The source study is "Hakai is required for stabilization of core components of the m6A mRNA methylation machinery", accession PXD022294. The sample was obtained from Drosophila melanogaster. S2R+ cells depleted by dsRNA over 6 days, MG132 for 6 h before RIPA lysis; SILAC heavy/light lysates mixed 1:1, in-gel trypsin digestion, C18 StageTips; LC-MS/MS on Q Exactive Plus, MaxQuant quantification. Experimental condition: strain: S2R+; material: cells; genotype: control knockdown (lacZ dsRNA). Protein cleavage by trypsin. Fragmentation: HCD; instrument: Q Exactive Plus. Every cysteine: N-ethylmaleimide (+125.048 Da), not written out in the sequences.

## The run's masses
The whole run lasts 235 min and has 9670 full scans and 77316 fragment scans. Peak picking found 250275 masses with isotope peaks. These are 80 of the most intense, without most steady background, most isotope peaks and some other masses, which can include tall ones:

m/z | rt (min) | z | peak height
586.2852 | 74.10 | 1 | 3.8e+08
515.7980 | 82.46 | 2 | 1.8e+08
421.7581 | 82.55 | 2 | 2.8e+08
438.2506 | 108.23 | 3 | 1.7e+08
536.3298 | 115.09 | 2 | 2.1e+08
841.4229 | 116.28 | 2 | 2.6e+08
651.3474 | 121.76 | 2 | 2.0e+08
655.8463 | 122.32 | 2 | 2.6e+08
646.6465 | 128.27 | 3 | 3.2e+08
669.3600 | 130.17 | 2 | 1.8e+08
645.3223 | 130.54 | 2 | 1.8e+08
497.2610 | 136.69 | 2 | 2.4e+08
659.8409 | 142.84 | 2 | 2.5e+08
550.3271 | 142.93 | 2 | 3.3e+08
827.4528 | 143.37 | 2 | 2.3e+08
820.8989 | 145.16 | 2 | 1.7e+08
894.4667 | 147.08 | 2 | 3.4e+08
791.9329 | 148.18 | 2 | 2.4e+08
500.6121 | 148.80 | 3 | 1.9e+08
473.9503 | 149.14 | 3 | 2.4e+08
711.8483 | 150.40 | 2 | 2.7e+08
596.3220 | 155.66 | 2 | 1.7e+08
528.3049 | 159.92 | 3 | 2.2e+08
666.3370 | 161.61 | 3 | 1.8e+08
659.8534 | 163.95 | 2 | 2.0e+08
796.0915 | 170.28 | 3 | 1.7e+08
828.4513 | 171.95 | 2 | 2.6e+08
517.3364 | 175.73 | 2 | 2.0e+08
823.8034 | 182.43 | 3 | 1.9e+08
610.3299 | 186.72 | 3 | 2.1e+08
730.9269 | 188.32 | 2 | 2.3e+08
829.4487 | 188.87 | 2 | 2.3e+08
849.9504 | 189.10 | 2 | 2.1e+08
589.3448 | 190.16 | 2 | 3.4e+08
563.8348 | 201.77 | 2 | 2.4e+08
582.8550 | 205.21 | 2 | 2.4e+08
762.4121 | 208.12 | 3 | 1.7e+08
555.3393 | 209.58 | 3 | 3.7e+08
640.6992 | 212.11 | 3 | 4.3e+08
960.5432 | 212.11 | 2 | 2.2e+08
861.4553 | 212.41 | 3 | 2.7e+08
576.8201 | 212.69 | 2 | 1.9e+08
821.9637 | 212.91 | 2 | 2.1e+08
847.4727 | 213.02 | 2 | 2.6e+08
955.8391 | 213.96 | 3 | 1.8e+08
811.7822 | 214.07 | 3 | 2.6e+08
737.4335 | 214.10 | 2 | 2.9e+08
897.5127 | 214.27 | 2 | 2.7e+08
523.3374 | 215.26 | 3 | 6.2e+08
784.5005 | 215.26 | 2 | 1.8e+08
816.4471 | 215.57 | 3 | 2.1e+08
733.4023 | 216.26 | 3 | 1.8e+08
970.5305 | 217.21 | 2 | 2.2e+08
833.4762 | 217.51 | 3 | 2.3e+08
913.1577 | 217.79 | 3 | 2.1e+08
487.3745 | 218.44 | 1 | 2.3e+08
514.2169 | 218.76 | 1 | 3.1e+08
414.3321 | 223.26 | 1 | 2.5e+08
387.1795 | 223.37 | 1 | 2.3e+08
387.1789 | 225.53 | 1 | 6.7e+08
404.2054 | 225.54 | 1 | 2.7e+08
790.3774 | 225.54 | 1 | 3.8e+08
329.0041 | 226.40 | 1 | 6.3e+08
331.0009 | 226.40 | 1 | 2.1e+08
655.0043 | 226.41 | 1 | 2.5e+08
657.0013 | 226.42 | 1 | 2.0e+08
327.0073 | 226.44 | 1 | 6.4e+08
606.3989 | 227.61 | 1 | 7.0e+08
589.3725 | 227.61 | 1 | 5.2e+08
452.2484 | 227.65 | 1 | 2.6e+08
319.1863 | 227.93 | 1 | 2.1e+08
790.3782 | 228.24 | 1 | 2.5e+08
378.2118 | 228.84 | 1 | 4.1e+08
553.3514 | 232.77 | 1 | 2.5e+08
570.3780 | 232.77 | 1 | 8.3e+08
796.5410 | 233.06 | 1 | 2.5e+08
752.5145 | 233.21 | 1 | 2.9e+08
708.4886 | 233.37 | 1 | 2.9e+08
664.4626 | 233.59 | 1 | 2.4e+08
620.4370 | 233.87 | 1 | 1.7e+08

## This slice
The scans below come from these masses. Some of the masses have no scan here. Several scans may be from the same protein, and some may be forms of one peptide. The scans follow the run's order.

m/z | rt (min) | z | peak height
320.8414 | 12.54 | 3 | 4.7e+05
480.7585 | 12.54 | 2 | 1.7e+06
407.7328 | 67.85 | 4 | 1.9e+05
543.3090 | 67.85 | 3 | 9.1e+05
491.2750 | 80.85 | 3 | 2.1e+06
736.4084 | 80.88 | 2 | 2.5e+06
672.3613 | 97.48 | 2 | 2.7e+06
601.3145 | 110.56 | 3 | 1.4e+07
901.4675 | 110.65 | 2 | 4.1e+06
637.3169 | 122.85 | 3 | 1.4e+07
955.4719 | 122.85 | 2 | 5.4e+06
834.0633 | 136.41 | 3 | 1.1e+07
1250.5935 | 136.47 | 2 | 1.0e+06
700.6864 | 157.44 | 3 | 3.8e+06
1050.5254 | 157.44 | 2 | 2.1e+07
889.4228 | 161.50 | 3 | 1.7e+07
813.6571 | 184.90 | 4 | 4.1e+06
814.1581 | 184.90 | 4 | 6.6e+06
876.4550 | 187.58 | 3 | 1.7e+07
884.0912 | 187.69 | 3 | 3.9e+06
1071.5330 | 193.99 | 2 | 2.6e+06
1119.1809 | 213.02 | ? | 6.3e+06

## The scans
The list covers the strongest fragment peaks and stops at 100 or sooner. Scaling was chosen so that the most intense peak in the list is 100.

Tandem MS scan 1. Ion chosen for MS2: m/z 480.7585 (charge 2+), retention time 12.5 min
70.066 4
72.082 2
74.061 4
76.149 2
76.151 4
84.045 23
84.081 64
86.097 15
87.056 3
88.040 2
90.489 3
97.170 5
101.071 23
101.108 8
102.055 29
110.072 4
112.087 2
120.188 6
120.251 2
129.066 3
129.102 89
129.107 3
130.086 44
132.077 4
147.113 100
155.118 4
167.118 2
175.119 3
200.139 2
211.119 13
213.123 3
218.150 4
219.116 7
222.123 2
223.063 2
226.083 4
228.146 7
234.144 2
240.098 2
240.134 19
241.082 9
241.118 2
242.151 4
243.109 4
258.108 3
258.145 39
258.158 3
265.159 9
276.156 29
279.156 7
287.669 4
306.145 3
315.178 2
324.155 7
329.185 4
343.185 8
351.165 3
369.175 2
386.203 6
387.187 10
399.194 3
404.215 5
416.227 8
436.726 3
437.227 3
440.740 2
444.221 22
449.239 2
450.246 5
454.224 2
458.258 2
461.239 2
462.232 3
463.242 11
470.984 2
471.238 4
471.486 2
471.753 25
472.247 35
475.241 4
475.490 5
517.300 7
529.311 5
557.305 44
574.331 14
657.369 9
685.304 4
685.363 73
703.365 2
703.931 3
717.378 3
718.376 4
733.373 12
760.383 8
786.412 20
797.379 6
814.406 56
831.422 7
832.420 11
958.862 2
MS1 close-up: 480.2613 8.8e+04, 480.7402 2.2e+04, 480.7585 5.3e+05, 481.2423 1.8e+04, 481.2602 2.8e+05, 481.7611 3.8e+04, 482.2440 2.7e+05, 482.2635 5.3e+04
Sequence: ARSELQEK
Match confidence: confident, 99%
Interpreted peaks: 147.113 = y1, 276.156 = y2, 404.215 = y3, 517.300 = y4, 733.373 = y6, 228.146 = b2, 315.178 = b3, 444.221 = b4, 557.305 = b5, 279.156 = b5^2, 685.363 = b6, 343.185 = b6^2, 814.406 = b7, 129.102 = y1-H2O, 130.086 = y1-NH3, 258.145 = y2-H2O, 386.203 = y3-H2O, 387.187 = y3-NH3, 436.726 = y7-NH3^2, 211.119 = b2-NH3, 797.379 = b7-NH3, 399.194 = b7-NH3^2, 416.227 = a4, 529.311 = a5, 657.369 = a6, 786.412 = a7, 471.753 = parent-H2O^2, 472.247 = parent-NH3^2, 240.098 = internal QE-H2O, 242.151 = internal LQ, 258.108 = internal QE, 84.045 = imm. E-H2O, 84.081 = imm. K-NH3, 86.097 = imm. L/I, 101.071 = imm. Q, 101.108 = imm. K, 102.055 = imm. E, 112.087 = imm. R-NH3

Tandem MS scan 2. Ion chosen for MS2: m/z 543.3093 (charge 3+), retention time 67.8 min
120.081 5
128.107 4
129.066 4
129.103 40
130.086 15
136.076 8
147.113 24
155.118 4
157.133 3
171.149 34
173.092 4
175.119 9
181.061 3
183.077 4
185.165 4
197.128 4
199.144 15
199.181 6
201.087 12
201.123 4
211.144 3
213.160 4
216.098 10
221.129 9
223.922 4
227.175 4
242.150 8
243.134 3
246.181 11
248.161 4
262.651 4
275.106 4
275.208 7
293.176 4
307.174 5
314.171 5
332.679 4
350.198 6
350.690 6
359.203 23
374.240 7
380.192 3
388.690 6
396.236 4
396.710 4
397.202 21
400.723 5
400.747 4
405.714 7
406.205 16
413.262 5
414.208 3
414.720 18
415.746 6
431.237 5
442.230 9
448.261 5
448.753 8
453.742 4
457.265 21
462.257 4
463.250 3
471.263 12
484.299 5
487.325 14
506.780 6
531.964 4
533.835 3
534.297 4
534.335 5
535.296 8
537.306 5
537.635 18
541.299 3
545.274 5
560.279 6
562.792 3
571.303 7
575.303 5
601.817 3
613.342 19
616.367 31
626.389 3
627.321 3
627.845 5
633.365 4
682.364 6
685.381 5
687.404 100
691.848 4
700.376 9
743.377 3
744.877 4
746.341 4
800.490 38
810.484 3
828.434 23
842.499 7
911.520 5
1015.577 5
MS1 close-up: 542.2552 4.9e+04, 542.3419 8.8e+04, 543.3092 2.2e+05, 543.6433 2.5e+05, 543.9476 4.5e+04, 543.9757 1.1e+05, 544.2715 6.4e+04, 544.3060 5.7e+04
Sequence: RKQAESQIAELQVK
Match confidence: confident, 99%
Interpreted peaks: 147.113 = y1, 246.181 = y2, 374.240 = y3, 487.325 = y4, 616.367 = y5, 687.404 = y6, 800.490 = y7, 400.747 = y7^2, 1015.577 = y9, 413.262 = b3, 484.299 = b4, 613.342 = b5, 307.174 = b5^2, 700.376 = b6, 350.690 = b6^2, 828.434 = b7, 414.720 = b7^2, 471.263 = b8^2, 506.780 = b9^2, 571.303 = b10^2, 627.845 = b11^2, 129.103 = y1-H2O, 130.086 = y1-NH3, 911.520 = y8-NH3, 396.236 = b3-NH3, 682.364 = b6-H2O, 405.714 = b7-H2O^2, 406.205 = b7-NH3^2, 462.257 = b8-H2O^2, 562.792 = b10-NH3^2, 537.306 = parent-H2O^3, 537.635 = parent-NH3^3, 173.092 = internal AE-CO, 183.077 = internal AE-H2O, 201.087 = internal AE, 216.098 = internal SQ, 242.150 = internal QI, 243.134 = internal EL, 314.171 = internal IAE, 442.230 = internal QIAE

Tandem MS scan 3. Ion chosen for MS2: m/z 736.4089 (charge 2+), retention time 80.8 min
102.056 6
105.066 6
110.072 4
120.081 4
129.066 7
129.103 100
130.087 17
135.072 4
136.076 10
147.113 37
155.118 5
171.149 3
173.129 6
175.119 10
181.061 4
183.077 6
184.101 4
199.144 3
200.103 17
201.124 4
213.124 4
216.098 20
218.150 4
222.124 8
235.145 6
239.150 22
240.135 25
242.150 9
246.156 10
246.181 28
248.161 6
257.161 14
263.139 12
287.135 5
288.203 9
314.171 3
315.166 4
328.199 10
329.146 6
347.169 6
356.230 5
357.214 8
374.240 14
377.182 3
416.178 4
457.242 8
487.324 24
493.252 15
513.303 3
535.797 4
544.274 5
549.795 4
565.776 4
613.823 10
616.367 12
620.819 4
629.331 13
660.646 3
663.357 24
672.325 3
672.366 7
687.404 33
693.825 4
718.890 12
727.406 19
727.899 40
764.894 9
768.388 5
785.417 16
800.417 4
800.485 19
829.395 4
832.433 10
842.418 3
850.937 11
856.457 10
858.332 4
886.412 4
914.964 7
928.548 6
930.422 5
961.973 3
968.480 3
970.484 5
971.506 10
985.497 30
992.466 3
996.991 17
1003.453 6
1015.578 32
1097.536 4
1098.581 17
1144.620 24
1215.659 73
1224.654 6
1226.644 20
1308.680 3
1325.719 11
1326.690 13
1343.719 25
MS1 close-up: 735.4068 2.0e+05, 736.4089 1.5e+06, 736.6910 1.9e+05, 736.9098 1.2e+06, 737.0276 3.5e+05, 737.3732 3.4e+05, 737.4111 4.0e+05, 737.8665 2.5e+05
Compared with scan 2, this peptide measures about 156.10 Da lighter. Recurring here: that scan's y1, y2, y3, y4, y5, y6, y7 and y9. Moved by the same mass: scan 2's b3 to 257.161 (b2 here), b4 to 328.199 (b3 here), b5 to 457.242 (b4 here), b6 to 544.274 (b5 here), b7 to 672.325 (b6 here).
Sequence: KQAESQIAELQVK
Match confidence: confident, 99%
Interpreted peaks: 147.113 = y1, 246.181 = y2, 374.240 = y3, 487.324 = y4, 616.367 = y5, 687.404 = y6, 800.485 = y7, 928.548 = y8, 1015.578 = y9, 1144.620 = y10, 1215.659 = y11, 1343.719 = y12, 672.366 = y12^2, 257.161 = b2, 328.199 = b3, 457.242 = b4, 544.274 = b5, 672.325 = b6, 785.417 = b7, 856.457 = b8, 985.497 = b9, 493.252 = b9^2, 1098.581 = b10, 549.795 = b10^2, 1226.644 = b11, 613.823 = b11^2, 1325.719 = b12, 663.357 = b12^2, 129.103 = y1-H2O, 130.087 = y1-NH3, 356.230 = y3-H2O, 357.214 = y3-NH3, 1326.690 = y12-NH3, 239.150 = b2-H2O, 240.135 = b2-NH3, 768.388 = b7-NH3, 1308.680 = b12-NH3, 727.406 = parent-H2O^2, 727.899 = parent-NH3^2, 200.103 = internal QA, 216.098 = internal SQ, 242.150 = internal QI, 314.171 = internal IAE, 329.146 = internal QAE, 416.178 = internal QAES, 102.056 = imm. E

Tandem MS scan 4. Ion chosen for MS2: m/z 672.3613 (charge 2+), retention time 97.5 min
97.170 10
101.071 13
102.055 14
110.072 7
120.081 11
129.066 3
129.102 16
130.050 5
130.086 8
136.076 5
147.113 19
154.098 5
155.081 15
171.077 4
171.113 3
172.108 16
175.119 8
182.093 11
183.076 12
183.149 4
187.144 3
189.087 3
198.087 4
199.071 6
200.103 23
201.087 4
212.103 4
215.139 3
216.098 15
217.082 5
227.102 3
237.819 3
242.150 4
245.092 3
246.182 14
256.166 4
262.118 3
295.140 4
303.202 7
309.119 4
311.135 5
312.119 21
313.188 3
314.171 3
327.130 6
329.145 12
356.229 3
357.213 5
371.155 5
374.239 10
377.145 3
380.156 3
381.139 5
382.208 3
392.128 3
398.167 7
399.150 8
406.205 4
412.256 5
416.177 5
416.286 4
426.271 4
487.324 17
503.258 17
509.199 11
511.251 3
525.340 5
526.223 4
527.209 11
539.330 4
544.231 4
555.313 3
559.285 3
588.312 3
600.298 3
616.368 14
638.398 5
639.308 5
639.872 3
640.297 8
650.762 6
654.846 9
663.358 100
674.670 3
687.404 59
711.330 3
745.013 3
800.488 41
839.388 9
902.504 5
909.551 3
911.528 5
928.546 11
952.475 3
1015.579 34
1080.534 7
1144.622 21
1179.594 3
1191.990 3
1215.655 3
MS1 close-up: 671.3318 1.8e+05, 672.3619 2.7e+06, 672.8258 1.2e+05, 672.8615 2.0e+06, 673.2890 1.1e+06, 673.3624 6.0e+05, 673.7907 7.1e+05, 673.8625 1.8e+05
Compared with scan 3, the neutral mass is about 128.10 Da lighter. Recurring here: scan 3's y4, y5, y6, y7, y8, y9, y10 and y11. Moved by the same mass: that scan's b3 to 200.103 (b2 here), b4 to 329.145 (b3 here), b5 to 416.177 (b4 here), b6 to 544.231 (b5 here).
Sequence: QAESQIAELQVK
Match confidence: confident, 99%
Interpreted peaks: 147.113 = y1, 246.182 = y2, 374.239 = y3, 487.324 = y4, 616.368 = y5, 687.404 = y6, 800.488 = y7, 928.546 = y8, 1015.579 = y9, 1144.622 = y10, 1215.655 = y11, 200.103 = b2, 329.145 = b3, 416.177 = b4, 544.231 = b5, 129.102 = y1-H2O, 130.086 = y1-NH3, 356.229 = y3-H2O, 357.213 = y3-NH3, 911.528 = y8-NH3, 182.093 = b2-H2O, 183.076 = b2-NH3, 311.135 = b3-H2O, 312.119 = b3-NH3, 398.167 = b4-H2O, 399.150 = b4-NH3, 526.223 = b5-H2O, 527.209 = b5-NH3, 639.308 = b6-H2O, 640.297 = b6-NH3, 711.330 = b7-NH3, 839.388 = b8-H2O, 952.475 = b9-H2O, 1080.534 = b10-H2O, 1179.594 = b11-H2O, 101.071 = a1, 172.108 = a2, 663.358 = parent-H2O^2, 189.087 = internal ES-CO, 198.087 = internal SQ-H2O, 199.071 = internal ES-H2O, 201.087 = internal AE, 216.098 = internal SQ, 217.082 = internal ES, 242.150 = internal QI, 313.188 = internal QIA, 314.171 = internal IAE, 102.055 = imm. E

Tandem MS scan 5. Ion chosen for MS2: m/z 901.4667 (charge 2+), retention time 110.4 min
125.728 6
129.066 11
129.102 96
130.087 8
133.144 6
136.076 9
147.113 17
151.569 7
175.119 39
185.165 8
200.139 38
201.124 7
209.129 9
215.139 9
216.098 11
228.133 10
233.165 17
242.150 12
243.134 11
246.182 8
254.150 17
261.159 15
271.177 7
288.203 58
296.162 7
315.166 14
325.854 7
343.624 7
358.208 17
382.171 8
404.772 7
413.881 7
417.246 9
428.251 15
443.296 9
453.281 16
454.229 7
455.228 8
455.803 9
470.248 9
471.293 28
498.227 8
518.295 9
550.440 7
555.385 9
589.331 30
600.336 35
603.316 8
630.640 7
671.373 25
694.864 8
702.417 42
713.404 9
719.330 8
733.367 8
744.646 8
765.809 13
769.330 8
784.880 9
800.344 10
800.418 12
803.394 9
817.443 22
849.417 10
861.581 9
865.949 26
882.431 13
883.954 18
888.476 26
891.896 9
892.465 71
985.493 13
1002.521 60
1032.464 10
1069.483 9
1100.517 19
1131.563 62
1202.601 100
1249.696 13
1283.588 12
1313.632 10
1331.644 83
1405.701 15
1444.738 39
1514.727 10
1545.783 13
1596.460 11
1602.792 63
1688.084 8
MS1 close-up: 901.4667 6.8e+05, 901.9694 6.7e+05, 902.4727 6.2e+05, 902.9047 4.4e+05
Sequence: AKGTLEAENADLATELR
Match confidence: confident, 99%
Interpreted peaks: 175.119 = y1, 288.203 = y2, 417.246 = y3, 518.295 = y4, 589.331 = y5, 702.417 = y6, 817.443 = y7, 888.476 = y8, 1002.521 = y9, 1131.563 = y10, 1202.601 = y11, 1331.644 = y12, 1444.738 = y13, 1545.783 = y14, 1602.792 = y15, 865.949 = y16^2, 200.139 = b2, 358.208 = b4, 471.293 = b5, 600.336 = b6, 671.373 = b7, 800.418 = b8, 985.493 = b10, 1100.517 = b11, 1514.727 = b15, 271.177 = y2-NH3, 1313.632 = y12-H2O, 453.281 = b5-H2O, 443.296 = a5, 892.465 = parent-H2O^2, 215.139 = internal TL, 243.134 = internal LE

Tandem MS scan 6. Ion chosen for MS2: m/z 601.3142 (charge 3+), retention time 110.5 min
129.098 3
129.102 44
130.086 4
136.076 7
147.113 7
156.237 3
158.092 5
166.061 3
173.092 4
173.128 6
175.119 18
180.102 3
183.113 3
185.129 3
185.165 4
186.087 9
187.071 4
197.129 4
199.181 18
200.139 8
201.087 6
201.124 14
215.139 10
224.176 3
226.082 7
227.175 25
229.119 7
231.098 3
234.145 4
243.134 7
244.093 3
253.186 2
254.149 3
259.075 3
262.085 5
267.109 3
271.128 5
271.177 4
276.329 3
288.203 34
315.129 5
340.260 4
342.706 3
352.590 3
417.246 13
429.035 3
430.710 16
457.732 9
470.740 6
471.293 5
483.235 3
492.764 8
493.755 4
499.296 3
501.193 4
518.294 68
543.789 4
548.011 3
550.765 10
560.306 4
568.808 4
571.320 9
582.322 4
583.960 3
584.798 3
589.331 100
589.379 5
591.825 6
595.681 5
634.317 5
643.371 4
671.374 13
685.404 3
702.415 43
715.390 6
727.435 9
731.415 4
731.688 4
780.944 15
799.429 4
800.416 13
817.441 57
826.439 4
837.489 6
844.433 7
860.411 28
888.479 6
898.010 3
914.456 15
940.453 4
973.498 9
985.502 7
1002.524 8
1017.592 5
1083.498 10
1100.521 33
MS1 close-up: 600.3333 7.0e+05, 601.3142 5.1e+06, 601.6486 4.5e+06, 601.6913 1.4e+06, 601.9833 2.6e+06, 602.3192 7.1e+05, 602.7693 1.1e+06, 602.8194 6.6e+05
The same neutral mass as scan 5, in a different charge state and at about the same time. Recurring here: that scan's y2, y3, y4, y5, y6, y7, y8 and y9.
Sequence: AKGTLEAENADLATELR
Match confidence: confident, 98%
Interpreted peaks: 175.119 = y1, 288.203 = y2, 417.246 = y3, 518.294 = y4, 589.331 = y5, 702.415 = y6, 817.441 = y7, 888.479 = y8, 1002.524 = y9, 200.139 = b2, 471.293 = b5, 671.374 = b7, 800.416 = b8, 914.456 = b9, 457.732 = b9^2, 985.502 = b10, 1100.521 = b11, 550.765 = b11^2, 158.092 = y1-NH3, 271.177 = y2-NH3, 571.320 = y5-H2O, 342.706 = y6-H2O^2, 799.429 = y7-H2O, 492.764 = y9-H2O^2, 183.113 = b2-NH3, 582.322 = b6-H2O, 1083.498 = b11-NH3, 634.317 = b13-NH3^2, 173.092 = internal AT, 185.129 = internal LA, 186.087 = internal NA, 187.071 = internal AD, 197.129 = internal TL-H2O, 201.087 = internal EA, 201.124 = internal DL-CO, 215.139 = internal TL, 226.082 = internal EN-H2O, 229.119 = internal DL, 231.098 = internal TE, 243.134 = internal LE, 244.093 = internal EN, 315.129 = internal AEN

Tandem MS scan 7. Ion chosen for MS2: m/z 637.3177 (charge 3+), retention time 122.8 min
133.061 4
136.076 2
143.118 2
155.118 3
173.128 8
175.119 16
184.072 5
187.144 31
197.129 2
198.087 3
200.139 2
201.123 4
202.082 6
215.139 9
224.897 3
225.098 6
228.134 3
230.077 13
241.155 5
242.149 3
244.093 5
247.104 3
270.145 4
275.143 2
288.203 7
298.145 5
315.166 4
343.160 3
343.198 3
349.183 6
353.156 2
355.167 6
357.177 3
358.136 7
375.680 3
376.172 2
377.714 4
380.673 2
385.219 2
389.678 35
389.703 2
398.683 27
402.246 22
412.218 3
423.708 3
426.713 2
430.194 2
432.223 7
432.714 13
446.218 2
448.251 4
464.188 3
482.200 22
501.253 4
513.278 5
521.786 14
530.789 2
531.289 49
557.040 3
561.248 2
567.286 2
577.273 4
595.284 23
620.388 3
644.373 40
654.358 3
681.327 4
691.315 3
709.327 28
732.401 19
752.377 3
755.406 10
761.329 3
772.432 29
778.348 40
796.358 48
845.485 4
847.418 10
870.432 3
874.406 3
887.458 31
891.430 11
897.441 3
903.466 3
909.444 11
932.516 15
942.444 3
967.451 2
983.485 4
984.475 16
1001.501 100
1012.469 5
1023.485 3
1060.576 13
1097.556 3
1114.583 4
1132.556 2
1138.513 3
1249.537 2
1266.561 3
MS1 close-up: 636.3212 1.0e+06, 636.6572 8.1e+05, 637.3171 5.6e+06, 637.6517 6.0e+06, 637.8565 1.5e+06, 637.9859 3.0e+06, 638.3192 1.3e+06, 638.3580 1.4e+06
Sequence: HSQELNSINDQLENLR
Match confidence: confident, 99%
Interpreted peaks: 175.119 = y1, 288.203 = y2, 402.246 = y3, 531.289 = y4, 644.373 = y5, 772.432 = y6, 887.458 = y7, 1001.501 = y8, 501.253 = y8^2, 1114.583 = y9, 225.098 = b2, 353.156 = b3, 482.200 = b4, 595.284 = b5, 298.145 = b5^2, 709.327 = b6, 355.167 = b6^2, 796.358 = b7, 398.683 = b7^2, 909.444 = b8, 1023.485 = b9, 1138.513 = b10, 1266.561 = b11, 385.219 = y3-NH3, 513.278 = y4-H2O, 755.406 = y6-NH3, 377.714 = y6-H2O^2, 870.432 = y7-NH3, 983.485 = y8-H2O, 984.475 = y8-NH3, 1097.556 = y9-NH3, 464.188 = b4-H2O, 577.273 = b5-H2O, 691.315 = b6-H2O, 778.348 = b7-H2O, 389.678 = b7-H2O^2, 891.430 = b8-H2O, 446.218 = b8-H2O^2, 561.248 = b10-NH3^2, 1249.537 = b11-NH3, 681.327 = b12-H2O^2, 567.286 = a5, 173.128 = internal SI-CO, 184.072 = internal NS-H2O, 200.139 = internal LN-CO, 201.123 = internal SI, 202.082 = internal NS, 228.134 = internal LN, 230.077 = internal ND, 242.149 = internal QL, 244.093 = internal DQ, 315.166 = internal LNS, 343.160 = internal IND, 357.177 = internal ELN, 358.136 = internal NDQ, 430.194 = internal SIND

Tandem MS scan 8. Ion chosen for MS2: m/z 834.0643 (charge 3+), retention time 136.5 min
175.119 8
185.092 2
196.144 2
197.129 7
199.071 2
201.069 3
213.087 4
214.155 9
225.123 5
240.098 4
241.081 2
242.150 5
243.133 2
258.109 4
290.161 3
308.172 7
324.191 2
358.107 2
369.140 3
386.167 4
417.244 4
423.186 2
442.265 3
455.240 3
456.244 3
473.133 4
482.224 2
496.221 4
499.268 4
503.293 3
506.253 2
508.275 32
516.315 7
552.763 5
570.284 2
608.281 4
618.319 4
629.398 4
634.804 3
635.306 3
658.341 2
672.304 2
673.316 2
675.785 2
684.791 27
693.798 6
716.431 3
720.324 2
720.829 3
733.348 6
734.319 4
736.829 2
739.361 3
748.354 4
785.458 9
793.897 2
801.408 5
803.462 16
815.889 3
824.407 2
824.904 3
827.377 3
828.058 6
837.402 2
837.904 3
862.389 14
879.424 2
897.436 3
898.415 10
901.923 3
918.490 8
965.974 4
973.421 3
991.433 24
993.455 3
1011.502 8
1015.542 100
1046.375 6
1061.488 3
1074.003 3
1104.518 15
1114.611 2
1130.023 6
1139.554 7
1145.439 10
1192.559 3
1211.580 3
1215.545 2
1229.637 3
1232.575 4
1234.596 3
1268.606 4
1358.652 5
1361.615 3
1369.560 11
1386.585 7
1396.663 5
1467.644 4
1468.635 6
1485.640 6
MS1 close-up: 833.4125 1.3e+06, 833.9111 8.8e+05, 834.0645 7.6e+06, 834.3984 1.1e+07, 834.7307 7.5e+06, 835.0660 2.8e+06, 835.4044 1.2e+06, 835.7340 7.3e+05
Sequence: (pyro)-QIESEKEALQEQLEEDDEAKR
Match confidence: confident, 99%
Interpreted peaks: 175.119 = y1, 503.293 = y4, 618.319 = y5, 733.348 = y6, 862.389 = y7, 991.433 = y8, 496.221 = y8^2, 1104.518 = y9, 552.763 = y9^2, 1232.575 = y10, 1361.615 = y11, 837.402 = y14^2, 901.923 = y15^2, 965.974 = y16^2, 1074.003 = y18^2, 225.123 = b2, 827.377 = b7, 898.415 = b8, 1011.502 = b9, 506.253 = b9^2, 1139.554 = b10, 570.284 = b10^2, 1268.606 = b11, 634.804 = b11^2, 1396.663 = b12, 973.421 = y8-H2O, 1215.545 = y10-NH3, 608.281 = y10-NH3^2, 672.304 = y11-H2O^2, 736.829 = y12-NH3^2, 1130.023 = y19-NH3^2, 423.186 = b4-H2O, 197.129 = a2, 828.058 = parent-H2O^3, 386.167 = internal QEQ, 442.265 = internal KEAL, 635.306 = b11^2 iso1, 837.904 = y14^2 iso1

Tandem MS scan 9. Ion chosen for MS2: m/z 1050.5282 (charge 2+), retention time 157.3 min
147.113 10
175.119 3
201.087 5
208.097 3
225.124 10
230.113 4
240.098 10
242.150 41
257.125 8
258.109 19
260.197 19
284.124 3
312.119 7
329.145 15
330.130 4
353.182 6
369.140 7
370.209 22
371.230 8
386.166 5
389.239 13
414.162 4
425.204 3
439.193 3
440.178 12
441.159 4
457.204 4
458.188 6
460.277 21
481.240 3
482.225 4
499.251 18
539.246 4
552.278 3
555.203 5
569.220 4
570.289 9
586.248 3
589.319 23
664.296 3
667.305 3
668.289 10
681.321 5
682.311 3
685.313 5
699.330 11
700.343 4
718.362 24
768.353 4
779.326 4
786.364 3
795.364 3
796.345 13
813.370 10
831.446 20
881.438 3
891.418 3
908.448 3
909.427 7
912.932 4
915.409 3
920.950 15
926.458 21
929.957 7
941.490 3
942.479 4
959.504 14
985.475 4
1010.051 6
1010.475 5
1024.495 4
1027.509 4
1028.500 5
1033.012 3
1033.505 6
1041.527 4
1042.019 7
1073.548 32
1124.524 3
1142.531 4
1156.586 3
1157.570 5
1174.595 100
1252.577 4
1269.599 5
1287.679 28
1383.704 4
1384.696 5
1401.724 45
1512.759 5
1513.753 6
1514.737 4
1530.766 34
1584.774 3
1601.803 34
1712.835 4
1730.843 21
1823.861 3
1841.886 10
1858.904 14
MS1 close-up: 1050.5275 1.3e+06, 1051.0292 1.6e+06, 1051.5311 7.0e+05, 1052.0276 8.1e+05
Sequence: LQQEAENITNQLEEAELK
Match confidence: confident, 99%
Interpreted peaks: 147.113 = y1, 260.197 = y2, 389.239 = y3, 460.277 = y4, 589.319 = y5, 718.362 = y6, 831.446 = y7, 959.504 = y8, 1073.548 = y9, 1174.595 = y10, 1287.679 = y11, 1401.724 = y12, 1530.766 = y13, 1601.803 = y14, 1730.843 = y15, 1858.904 = y16, 929.957 = y16^2, 242.150 = b2, 370.209 = b3, 499.251 = b4, 570.289 = b5, 699.330 = b6, 813.370 = b7, 926.458 = b8, 1027.509 = b9, 1269.599 = b11, 371.230 = y3-H2O, 941.490 = y8-H2O, 942.479 = y8-NH3, 1156.586 = y10-H2O, 1157.570 = y10-NH3, 1383.704 = y12-H2O, 1384.696 = y12-NH3, 1512.759 = y13-H2O, 1584.774 = y14-NH3, 1712.835 = y15-H2O, 1841.886 = y16-NH3, 920.950 = y16-H2O^2, 985.475 = y17-NH3^2, 225.124 = b2-NH3, 353.182 = b3-NH3, 481.240 = b4-H2O, 482.225 = b4-NH3, 552.278 = b5-H2O, 681.321 = b6-H2O, 682.311 = b6-NH3, 795.364 = b7-H2O, 796.345 = b7-NH3, 908.448 = b8-H2O, 909.427 = b8-NH3, 1010.475 = b9-NH3, 1124.524 = b10-NH3, 1252.577 = b11-NH3, 1041.527 = parent-H2O^2, 1042.019 = parent-NH3^2, 201.087 = internal EA, 230.113 = internal QE-CO, 240.098 = internal QE-H2O, 257.125 = internal QQ, 258.109 = internal QE, 312.119 = internal EAE-H2O, 329.145 = internal QEA, 330.130 = internal EAE, 386.166 = internal QQE, 457.204 = internal QQEA, 458.188 = internal QEAE, 1513.753 = y13-H2O iso1

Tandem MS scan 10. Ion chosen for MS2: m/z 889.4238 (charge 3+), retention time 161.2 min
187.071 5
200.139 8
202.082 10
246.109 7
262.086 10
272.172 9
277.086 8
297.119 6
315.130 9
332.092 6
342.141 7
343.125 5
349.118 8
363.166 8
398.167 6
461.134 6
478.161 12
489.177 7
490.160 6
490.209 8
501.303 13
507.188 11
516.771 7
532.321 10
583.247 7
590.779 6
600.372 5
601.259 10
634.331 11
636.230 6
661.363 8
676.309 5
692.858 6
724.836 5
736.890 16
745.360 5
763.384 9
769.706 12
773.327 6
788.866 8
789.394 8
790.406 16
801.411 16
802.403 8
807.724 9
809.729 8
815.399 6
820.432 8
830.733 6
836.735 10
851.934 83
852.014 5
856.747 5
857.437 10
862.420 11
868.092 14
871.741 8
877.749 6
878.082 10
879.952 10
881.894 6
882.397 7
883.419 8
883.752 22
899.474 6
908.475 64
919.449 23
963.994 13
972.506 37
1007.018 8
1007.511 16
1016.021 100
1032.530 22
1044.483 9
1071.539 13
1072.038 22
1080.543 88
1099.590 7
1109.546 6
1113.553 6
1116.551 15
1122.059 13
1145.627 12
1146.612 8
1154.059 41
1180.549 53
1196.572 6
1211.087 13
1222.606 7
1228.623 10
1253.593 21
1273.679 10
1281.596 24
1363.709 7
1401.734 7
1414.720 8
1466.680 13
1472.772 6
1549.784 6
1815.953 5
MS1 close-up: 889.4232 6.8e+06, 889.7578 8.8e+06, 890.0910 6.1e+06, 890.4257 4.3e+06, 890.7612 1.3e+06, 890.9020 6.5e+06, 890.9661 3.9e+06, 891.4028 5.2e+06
Sequence: SASNM(ox)ESQLTEAQQLLEEETRQK
Match confidence: confident, 99%
Interpreted peaks: 532.321 = y4, 661.363 = y5, 790.406 = y6, 919.449 = y7, 1032.530 = y8, 516.771 = y8^2, 1145.627 = y9, 1273.679 = y10, 1401.734 = y11, 1472.772 = y12, 736.890 = y12^2, 801.411 = y13^2, 851.934 = y14^2, 1815.953 = y15, 908.475 = y15^2, 972.506 = y16^2, 1016.021 = y17^2, 1080.543 = y18^2, 1154.059 = y19^2, 1211.087 = y20^2, 807.724 = y20^3, 836.735 = y21^3, 246.109 = b3, 507.188 = b5, 636.230 = b6, 692.858 = y11-NH3^2, 899.474 = y15-H2O^2, 963.994 = y16-NH3^2, 1007.018 = y17-H2O^2, 1007.511 = y17-NH3^2, 1071.539 = y18-H2O^2, 1072.038 = y18-NH3^2, 1122.059 = y19-CH4SO^2, 1281.596 = y22-NH3^2, 342.141 = b4-H2O, 343.125 = b4-NH3, 489.177 = b5-H2O, 490.160 = b5-NH3, 868.092 = parent-CH4SO^3, 883.419 = parent-H2O^3, 883.752 = parent-NH3^3, 202.082 = internal SN, 262.086 = internal NM(ox), 277.086 = internal M(ox)E, 349.118 = internal SNM(ox), 478.161 = internal SNM(ox)E

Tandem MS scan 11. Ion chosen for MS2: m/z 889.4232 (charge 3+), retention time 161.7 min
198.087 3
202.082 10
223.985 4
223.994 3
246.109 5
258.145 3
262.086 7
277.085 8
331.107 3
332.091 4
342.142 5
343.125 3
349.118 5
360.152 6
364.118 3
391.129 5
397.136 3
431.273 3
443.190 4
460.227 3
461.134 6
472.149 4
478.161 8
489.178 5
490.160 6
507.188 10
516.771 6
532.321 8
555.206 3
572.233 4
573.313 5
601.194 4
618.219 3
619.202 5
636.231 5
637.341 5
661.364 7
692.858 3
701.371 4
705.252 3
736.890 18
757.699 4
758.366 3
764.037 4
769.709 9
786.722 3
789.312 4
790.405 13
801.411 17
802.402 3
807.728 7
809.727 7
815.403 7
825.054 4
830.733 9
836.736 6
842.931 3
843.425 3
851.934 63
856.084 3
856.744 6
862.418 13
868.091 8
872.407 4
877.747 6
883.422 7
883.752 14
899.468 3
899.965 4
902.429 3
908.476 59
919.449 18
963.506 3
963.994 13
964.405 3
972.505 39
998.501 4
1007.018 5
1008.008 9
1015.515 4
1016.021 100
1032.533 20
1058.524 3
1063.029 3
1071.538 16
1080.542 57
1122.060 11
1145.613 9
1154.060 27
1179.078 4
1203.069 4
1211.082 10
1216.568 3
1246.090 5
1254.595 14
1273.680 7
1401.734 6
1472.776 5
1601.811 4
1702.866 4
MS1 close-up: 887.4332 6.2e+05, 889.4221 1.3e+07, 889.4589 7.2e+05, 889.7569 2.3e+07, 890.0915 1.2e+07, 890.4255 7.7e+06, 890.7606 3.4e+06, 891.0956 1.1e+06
The same precursor as scan 10 and at about the same time. The peaks in common include that scan's y15^2, y16^2, y17^2, y18^2, y19^2, y20^2, y20^3 and y21^3.
Sequence: SASNM(ox)ESQLTEAQQLLEEETRQK
Match confidence: confident, 99%
Interpreted peaks: 431.273 = y3, 532.321 = y4, 661.364 = y5, 790.405 = y6, 919.449 = y7, 460.227 = y7^2, 1032.533 = y8, 516.771 = y8^2, 1145.613 = y9, 573.313 = y9^2, 1273.680 = y10, 637.341 = y10^2, 1401.734 = y11, 701.371 = y11^2, 1472.776 = y12, 736.890 = y12^2, 1601.811 = y13, 801.411 = y13^2, 1702.866 = y14, 851.934 = y14^2, 908.476 = y15^2, 972.505 = y16^2, 1016.021 = y17^2, 1080.542 = y18^2, 1154.060 = y19^2, 1211.082 = y20^2, 807.728 = y20^3, 1254.595 = y21^2, 836.736 = y21^3, 246.109 = b3, 360.152 = b4, 507.188 = b5, 636.231 = b6, 964.405 = b9, 258.145 = y2-NH3, 902.429 = y7-NH3, 1015.515 = y8-NH3, 692.858 = y11-NH3^2, 842.931 = y14-H2O^2, 843.425 = y14-NH3^2, 899.468 = y15-H2O^2, 899.965 = y15-NH3^2, 963.506 = y16-H2O^2, 963.994 = y16-NH3^2, 1007.018 = y17-H2O^2, 1071.538 = y18-H2O^2, 1122.060 = y19-CH4SO^2, 1179.078 = y20-CH4SO^2, 1246.090 = y21-NH3^2, 342.142 = b4-H2O, 343.125 = b4-NH3, 443.190 = b5-CH4SO, 489.178 = b5-H2O, 490.160 = b5-NH3, 572.233 = b6-CH4SO, 618.219 = b6-H2O, 619.202 = b6-NH3, 705.252 = b7-H2O, 868.091 = parent-CH4SO^3, 883.422 = parent-H2O^3, 883.752 = parent-NH3^3, 202.082 = internal SN, 262.086 = internal NM(ox), 277.085 = internal M(ox)E, 331.107 = internal SNM(ox)-H2O, 349.118 = internal SNM(ox), 364.118 = internal M(ox)ES, 391.129 = internal NM(ox)E, 478.161 = internal SNM(ox)E

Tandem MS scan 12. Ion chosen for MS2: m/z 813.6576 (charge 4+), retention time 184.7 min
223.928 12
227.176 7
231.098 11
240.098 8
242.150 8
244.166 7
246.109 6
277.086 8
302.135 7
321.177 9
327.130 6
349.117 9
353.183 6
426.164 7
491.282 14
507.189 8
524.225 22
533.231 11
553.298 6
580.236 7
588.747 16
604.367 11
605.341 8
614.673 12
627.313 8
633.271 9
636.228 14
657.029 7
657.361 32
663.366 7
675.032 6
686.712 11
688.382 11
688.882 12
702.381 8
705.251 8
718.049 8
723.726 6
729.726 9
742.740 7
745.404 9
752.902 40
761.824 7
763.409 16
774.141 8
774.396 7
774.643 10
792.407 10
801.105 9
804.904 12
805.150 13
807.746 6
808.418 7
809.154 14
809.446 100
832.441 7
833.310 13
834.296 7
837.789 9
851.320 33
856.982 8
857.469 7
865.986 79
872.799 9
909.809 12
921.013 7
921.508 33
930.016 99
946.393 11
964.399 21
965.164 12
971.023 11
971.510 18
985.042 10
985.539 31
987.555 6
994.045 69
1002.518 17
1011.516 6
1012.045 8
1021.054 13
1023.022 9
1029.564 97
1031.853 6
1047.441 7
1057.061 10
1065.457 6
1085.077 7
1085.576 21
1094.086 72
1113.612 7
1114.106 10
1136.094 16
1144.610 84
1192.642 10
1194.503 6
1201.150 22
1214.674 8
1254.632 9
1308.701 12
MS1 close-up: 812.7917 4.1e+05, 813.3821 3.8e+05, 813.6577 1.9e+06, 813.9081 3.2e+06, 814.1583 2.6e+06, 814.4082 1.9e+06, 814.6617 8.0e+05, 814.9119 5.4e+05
Relative to scan 10, this peptide measures about 585.35 Da heavier. The peaks in common include scan 10's b3, b5 and b6. Moved by the same mass, divided by the ion's charge: scan 10's y8^2 to 809.446 (y14^2 here), y12^2 to 1029.564 (y18^2 here), y13^2 to 1094.086 (y19^2 here), y14^2 to 1144.610 (y20^2 here), y15^2 to 1201.150 (y21^2 here).
Sequence: SASNM(ox)ESQLTEAQQLLEEETRQKLGLSSK
Match confidence: confident, 99%
Interpreted peaks: 321.177 = y3, 491.282 = y5, 604.367 = y6, 688.382 = y12^2, 752.902 = y13^2, 809.446 = y14^2, 865.986 = y15^2, 930.016 = y16^2, 994.045 = y17^2, 1029.564 = y18^2, 686.712 = y18^3, 1094.086 = y19^2, 729.726 = y19^3, 1144.610 = y20^2, 763.409 = y20^3, 1201.150 = y21^2, 801.105 = y21^3, 1308.701 = y23^2, 872.799 = y23^3, 1031.853 = y27^3, 774.141 = y27^4, 246.109 = b3, 507.189 = b5, 636.228 = b6, 851.320 = b8, 964.399 = b9, 1065.457 = b10, 1194.503 = b11, 856.982 = y15-H2O^2, 857.469 = y15-NH3^2, 921.013 = y16-H2O^2, 921.508 = y16-NH3^2, 985.042 = y17-H2O^2, 985.539 = y17-NH3^2, 1021.054 = y18-NH3^2, 1085.077 = y19-H2O^2, 1085.576 = y19-NH3^2, 1136.094 = y20-NH3^2, 1192.642 = y21-NH3^2, 705.251 = b7-H2O, 833.310 = b8-H2O, 834.296 = b8-NH3, 946.393 = b9-H2O, 1047.441 = b10-H2O, 809.154 = parent-H2O^4, 227.176 = internal LL, 231.098 = internal TE, 242.150 = internal QL, 277.086 = internal M(ox)E, 302.135 = internal TEA, 349.117 = internal SNM(ox), 688.882 = y12^2 iso1, 774.396 = y27^4 iso1, 774.643 = y27^4 iso2

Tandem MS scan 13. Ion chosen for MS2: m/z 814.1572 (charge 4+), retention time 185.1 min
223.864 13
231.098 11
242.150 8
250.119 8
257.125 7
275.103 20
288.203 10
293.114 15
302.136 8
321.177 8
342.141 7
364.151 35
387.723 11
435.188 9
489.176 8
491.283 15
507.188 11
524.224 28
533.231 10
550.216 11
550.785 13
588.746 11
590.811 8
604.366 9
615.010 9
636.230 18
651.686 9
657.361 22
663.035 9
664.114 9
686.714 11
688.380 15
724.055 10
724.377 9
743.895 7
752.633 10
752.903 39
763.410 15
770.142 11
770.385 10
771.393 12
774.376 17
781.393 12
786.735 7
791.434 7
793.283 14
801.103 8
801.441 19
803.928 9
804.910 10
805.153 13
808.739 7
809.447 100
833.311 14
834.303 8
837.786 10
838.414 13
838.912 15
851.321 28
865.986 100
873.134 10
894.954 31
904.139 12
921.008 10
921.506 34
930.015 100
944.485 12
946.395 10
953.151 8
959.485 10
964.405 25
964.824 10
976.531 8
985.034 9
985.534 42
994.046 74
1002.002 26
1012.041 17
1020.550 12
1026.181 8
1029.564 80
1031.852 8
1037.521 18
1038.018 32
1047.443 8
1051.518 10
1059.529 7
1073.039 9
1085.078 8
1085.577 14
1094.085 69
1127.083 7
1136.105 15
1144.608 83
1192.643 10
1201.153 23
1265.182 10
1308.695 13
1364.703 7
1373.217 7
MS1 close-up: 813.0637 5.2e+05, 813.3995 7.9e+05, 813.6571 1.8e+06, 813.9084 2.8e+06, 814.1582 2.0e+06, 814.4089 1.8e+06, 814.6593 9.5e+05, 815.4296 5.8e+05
Sequence: SASNM(ox)ESQLTEAQQLLEEETRQKLGLSSK picked at isotope +2
Match confidence: confident, 99%
Interpreted peaks: 321.177 = y3, 491.283 = y5, 604.366 = y6, 688.380 = y12^2, 752.903 = y13^2, 809.447 = y14^2, 865.986 = y15^2, 930.015 = y16^2, 994.046 = y17^2, 663.035 = y17^3, 1029.564 = y18^2, 686.714 = y18^3, 1094.085 = y19^2, 1144.608 = y20^2, 763.410 = y20^3, 1201.153 = y21^2, 801.103 = y21^3, 1265.182 = y22^2, 1308.695 = y23^2, 1373.217 = y24^2, 964.824 = y25^3, 1031.852 = y27^3, 507.188 = b5, 636.230 = b6, 851.321 = b8, 964.405 = b9, 743.895 = y13-H2O^2, 921.008 = y16-H2O^2, 921.506 = y16-NH3^2, 985.034 = y17-H2O^2, 985.534 = y17-NH3^2, 1020.550 = y18-H2O^2, 1085.078 = y19-H2O^2, 1085.577 = y19-NH3^2, 1136.105 = y20-NH3^2, 1192.643 = y21-NH3^2, 1364.703 = y24-NH3^2, 342.141 = b4-H2O, 489.176 = b5-H2O, 833.311 = b8-H2O, 946.395 = b9-H2O, 1047.443 = b10-H2O, 231.098 = internal TE, 242.150 = internal QL, 257.125 = internal QQ, 302.136 = internal TEA, 801.441 = y21^3 iso1

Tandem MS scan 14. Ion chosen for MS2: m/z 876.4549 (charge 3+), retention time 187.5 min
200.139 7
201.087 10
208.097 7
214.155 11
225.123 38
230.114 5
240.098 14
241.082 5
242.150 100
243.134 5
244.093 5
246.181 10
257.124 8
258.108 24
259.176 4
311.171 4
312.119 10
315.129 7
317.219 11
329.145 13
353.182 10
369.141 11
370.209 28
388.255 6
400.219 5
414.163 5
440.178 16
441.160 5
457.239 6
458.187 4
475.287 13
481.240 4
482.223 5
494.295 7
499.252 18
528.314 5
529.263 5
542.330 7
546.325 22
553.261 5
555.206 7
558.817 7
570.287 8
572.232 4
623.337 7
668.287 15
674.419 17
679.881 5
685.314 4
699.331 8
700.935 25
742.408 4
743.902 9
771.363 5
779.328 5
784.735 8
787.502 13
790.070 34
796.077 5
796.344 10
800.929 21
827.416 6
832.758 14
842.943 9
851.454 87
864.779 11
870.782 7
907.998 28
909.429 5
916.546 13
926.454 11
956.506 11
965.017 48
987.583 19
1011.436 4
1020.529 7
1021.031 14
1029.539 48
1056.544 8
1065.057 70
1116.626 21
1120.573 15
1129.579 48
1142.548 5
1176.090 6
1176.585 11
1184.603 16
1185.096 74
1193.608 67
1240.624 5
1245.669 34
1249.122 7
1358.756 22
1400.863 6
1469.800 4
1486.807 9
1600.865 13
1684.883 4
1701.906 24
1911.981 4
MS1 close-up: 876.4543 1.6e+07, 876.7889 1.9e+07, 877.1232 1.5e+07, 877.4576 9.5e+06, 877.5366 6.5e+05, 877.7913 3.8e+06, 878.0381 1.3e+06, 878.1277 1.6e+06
Against scan 9, this peptide measures about 527.30 Da heavier. Shared peaks include scan 9's b2, b3, b4, b5, b6 and b8. Shifted by that mass: that scan's y1 to 674.419 (y7 here), y2 to 787.502 (y8 here), y3 to 916.546 (y9 here), y4 to 987.583 (y10 here), y5 to 1116.626 (y11 here).
Sequence: LQQEAENITNQLEEAELKASAAVK
Match confidence: confident, 99%
Interpreted peaks: 246.181 = y2, 317.219 = y3, 388.255 = y4, 475.287 = y5, 546.325 = y6, 674.419 = y7, 787.502 = y8, 916.546 = y9, 987.583 = y10, 494.295 = y10^2, 1116.626 = y11, 558.817 = y11^2, 1245.669 = y12, 623.337 = y12^2, 1358.756 = y13, 679.881 = y13^2, 1486.807 = y14, 743.902 = y14^2, 1600.865 = y15, 800.929 = y15^2, 1701.906 = y16, 851.454 = y16^2, 907.998 = y17^2, 965.017 = y18^2, 1029.539 = y19^2, 1065.057 = y20^2, 1129.579 = y21^2, 1193.608 = y22^2, 796.077 = y22^3, 242.150 = b2, 370.209 = b3, 499.252 = b4, 570.287 = b5, 699.331 = b6, 926.454 = b8, 528.314 = y6-H2O, 1684.883 = y16-NH3, 842.943 = y16-NH3^2, 956.506 = y18-NH3^2, 1020.529 = y19-H2O^2, 1021.031 = y19-NH3^2, 1056.544 = y20-NH3^2, 1184.603 = y22-H2O^2, 1185.096 = y22-NH3^2, 1249.122 = y23-NH3^2, 225.123 = b2-NH3, 353.182 = b3-NH3, 481.240 = b4-H2O, 482.223 = b4-NH3, 553.261 = b5-NH3, 796.344 = b7-NH3, 909.429 = b8-NH3, 214.155 = a2, 870.782 = parent-NH3^3, 200.139 = internal KA, 201.087 = internal EA, 230.114 = internal ASA, 240.098 = internal QE-H2O, 243.134 = internal LE, 244.093 = internal EN, 257.124 = internal QQ, 258.108 = internal QE, 315.129 = internal AEN, 329.145 = internal QEA, 457.239 = internal ITNQ, 458.187 = internal QEAE

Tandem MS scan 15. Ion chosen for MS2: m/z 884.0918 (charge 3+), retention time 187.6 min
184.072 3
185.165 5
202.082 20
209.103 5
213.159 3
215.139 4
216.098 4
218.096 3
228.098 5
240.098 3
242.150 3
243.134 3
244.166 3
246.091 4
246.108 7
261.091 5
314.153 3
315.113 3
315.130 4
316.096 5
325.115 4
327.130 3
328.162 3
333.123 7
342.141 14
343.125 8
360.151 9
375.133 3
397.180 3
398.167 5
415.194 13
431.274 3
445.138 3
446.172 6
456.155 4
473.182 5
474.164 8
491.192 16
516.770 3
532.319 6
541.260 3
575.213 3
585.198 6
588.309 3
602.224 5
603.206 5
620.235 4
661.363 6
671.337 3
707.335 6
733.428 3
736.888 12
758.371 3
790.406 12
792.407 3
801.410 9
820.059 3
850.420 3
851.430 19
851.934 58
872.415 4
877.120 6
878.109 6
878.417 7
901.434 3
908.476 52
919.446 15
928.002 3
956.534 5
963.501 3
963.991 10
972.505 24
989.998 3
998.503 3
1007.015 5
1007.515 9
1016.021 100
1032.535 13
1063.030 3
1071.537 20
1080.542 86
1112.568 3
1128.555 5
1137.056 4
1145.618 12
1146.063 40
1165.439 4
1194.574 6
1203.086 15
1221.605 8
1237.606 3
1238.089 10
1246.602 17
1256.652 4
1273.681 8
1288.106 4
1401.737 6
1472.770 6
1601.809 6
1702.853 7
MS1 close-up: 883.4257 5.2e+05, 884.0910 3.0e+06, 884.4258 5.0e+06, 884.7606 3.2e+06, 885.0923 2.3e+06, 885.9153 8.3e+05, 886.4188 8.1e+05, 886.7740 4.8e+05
Compared with scan 11, the neutral mass is about 15.99 Da lighter. The peaks in common include scan 11's y13, y13^2, y14, y14^2, y15^2, y16^2, y17^2 and y18^2. Shifted by that mass, divided by the ion's charge: that scan's b5 to 491.192, b6 to 620.235, y19^2 to 1146.063, y20^2 to 1203.086, y21^2 to 1246.602.
Sequence: SASNMESQLTEAQQLLEEETRQK
Match confidence: confident, 99%
Interpreted peaks: 431.274 = y3, 532.319 = y4, 661.363 = y5, 790.406 = y6, 919.446 = y7, 1032.535 = y8, 516.770 = y8^2, 1145.618 = y9, 1273.681 = y10, 1401.737 = y11, 1472.770 = y12, 736.888 = y12^2, 1601.809 = y13, 801.410 = y13^2, 1702.853 = y14, 851.934 = y14^2, 908.476 = y15^2, 972.505 = y16^2, 1016.021 = y17^2, 1080.542 = y18^2, 1146.063 = y19^2, 1203.086 = y20^2, 1246.602 = y21^2, 246.108 = b3, 360.151 = b4, 491.192 = b5, 620.235 = b6, 901.434 = y7-H2O, 1256.652 = y10-NH3, 792.407 = y13-H2O^2, 963.501 = y16-H2O^2, 963.991 = y16-NH3^2, 1007.015 = y17-H2O^2, 1007.515 = y17-NH3^2, 1071.537 = y18-H2O^2, 1137.056 = y19-H2O^2, 1194.574 = y20-NH3^2, 1237.606 = y21-H2O^2, 1238.089 = y21-NH3^2, 228.098 = b3-H2O, 342.141 = b4-H2O, 343.125 = b4-NH3, 473.182 = b5-H2O, 474.164 = b5-NH3, 602.224 = b6-H2O, 603.206 = b6-NH3, 878.417 = parent-NH3^3, 184.072 = internal SN-H2O, 202.082 = internal SN, 215.139 = internal LT, 216.098 = internal SQ, 218.096 = internal NM-CO, 242.150 = internal QL, 243.134 = internal LE, 246.091 = internal NM, 261.091 = internal ME, 315.113 = internal SNM-H2O, 328.162 = internal AQQ, 333.123 = internal SNM, 375.133 = internal NME

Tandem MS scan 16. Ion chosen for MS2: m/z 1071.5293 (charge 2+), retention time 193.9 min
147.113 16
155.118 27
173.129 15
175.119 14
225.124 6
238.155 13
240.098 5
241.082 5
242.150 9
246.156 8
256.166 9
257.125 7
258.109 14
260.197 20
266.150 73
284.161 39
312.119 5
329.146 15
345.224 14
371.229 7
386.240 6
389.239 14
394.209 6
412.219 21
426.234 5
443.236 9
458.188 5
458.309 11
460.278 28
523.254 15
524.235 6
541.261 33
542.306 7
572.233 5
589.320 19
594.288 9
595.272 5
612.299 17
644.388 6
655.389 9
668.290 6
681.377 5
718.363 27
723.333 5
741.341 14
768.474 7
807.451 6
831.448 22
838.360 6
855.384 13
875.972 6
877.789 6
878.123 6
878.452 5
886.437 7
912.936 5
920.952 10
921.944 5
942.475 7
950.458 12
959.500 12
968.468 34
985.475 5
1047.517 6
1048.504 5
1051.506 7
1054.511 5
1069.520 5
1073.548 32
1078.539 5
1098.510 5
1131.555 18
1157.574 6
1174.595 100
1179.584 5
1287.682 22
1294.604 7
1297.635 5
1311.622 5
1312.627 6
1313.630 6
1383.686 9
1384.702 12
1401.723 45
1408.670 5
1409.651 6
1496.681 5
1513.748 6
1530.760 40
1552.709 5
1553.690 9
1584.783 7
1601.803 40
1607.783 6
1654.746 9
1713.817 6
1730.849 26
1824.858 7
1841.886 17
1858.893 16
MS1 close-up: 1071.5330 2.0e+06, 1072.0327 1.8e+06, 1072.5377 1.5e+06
Sequence: no peptide assigned

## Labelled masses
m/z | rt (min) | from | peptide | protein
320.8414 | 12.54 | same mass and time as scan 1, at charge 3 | ARSELQEK | zip
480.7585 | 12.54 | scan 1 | ARSELQEK | zip
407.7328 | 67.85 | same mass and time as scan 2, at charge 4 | RKQAESQIAELQVK | zip
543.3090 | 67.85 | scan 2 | RKQAESQIAELQVK | zip
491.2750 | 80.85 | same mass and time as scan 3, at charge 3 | KQAESQIAELQVK | zip
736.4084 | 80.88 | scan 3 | KQAESQIAELQVK | zip
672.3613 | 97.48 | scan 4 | QAESQIAELQVK | zip
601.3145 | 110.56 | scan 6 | AKGTLEAENADLATELR | zip
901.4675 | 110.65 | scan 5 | AKGTLEAENADLATELR | zip
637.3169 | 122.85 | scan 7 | HSQELNSINDQLENLR | zip
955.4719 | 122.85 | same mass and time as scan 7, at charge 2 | HSQELNSINDQLENLR | zip
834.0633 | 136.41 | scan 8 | (pyro)-QIESEKEALQEQLEEDDEAKR | zip
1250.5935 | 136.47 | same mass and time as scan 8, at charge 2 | (pyro)-QIESEKEALQEQLEEDDEAKR | zip
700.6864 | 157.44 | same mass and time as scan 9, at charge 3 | LQQEAENITNQLEEAELK | zip
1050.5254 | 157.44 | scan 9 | LQQEAENITNQLEEAELK | zip
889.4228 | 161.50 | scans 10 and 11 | SASNM(ox)ESQLTEAQQLLEEETRQK | zip
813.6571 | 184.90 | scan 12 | SASNM(ox)ESQLTEAQQLLEEETRQKLGLSSK | zip
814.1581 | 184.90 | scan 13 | SASNM(ox)ESQLTEAQQLLEEETRQKLGLSSK picked at isotope +2 | zip
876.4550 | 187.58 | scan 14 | LQQEAENITNQLEEAELKASAAVK | zip
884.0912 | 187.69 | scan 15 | SASNMESQLTEAQQLLEEETRQK | zip
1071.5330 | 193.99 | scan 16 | no label | -
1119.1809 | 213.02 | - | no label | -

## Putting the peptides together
- Scans 1, 2, 3, 4, 5, 6, 7, 8, 9, 10, 11, 12, 13, 14 and 15: 11 peptides of Myosin heavy chain, non-muscle (zip, Q99323). These scans cover residues 1285-1300, 1309-1325, 1338-1351, 1358-1365, 1369-1421 and 1424-1444 of its 2057 residues.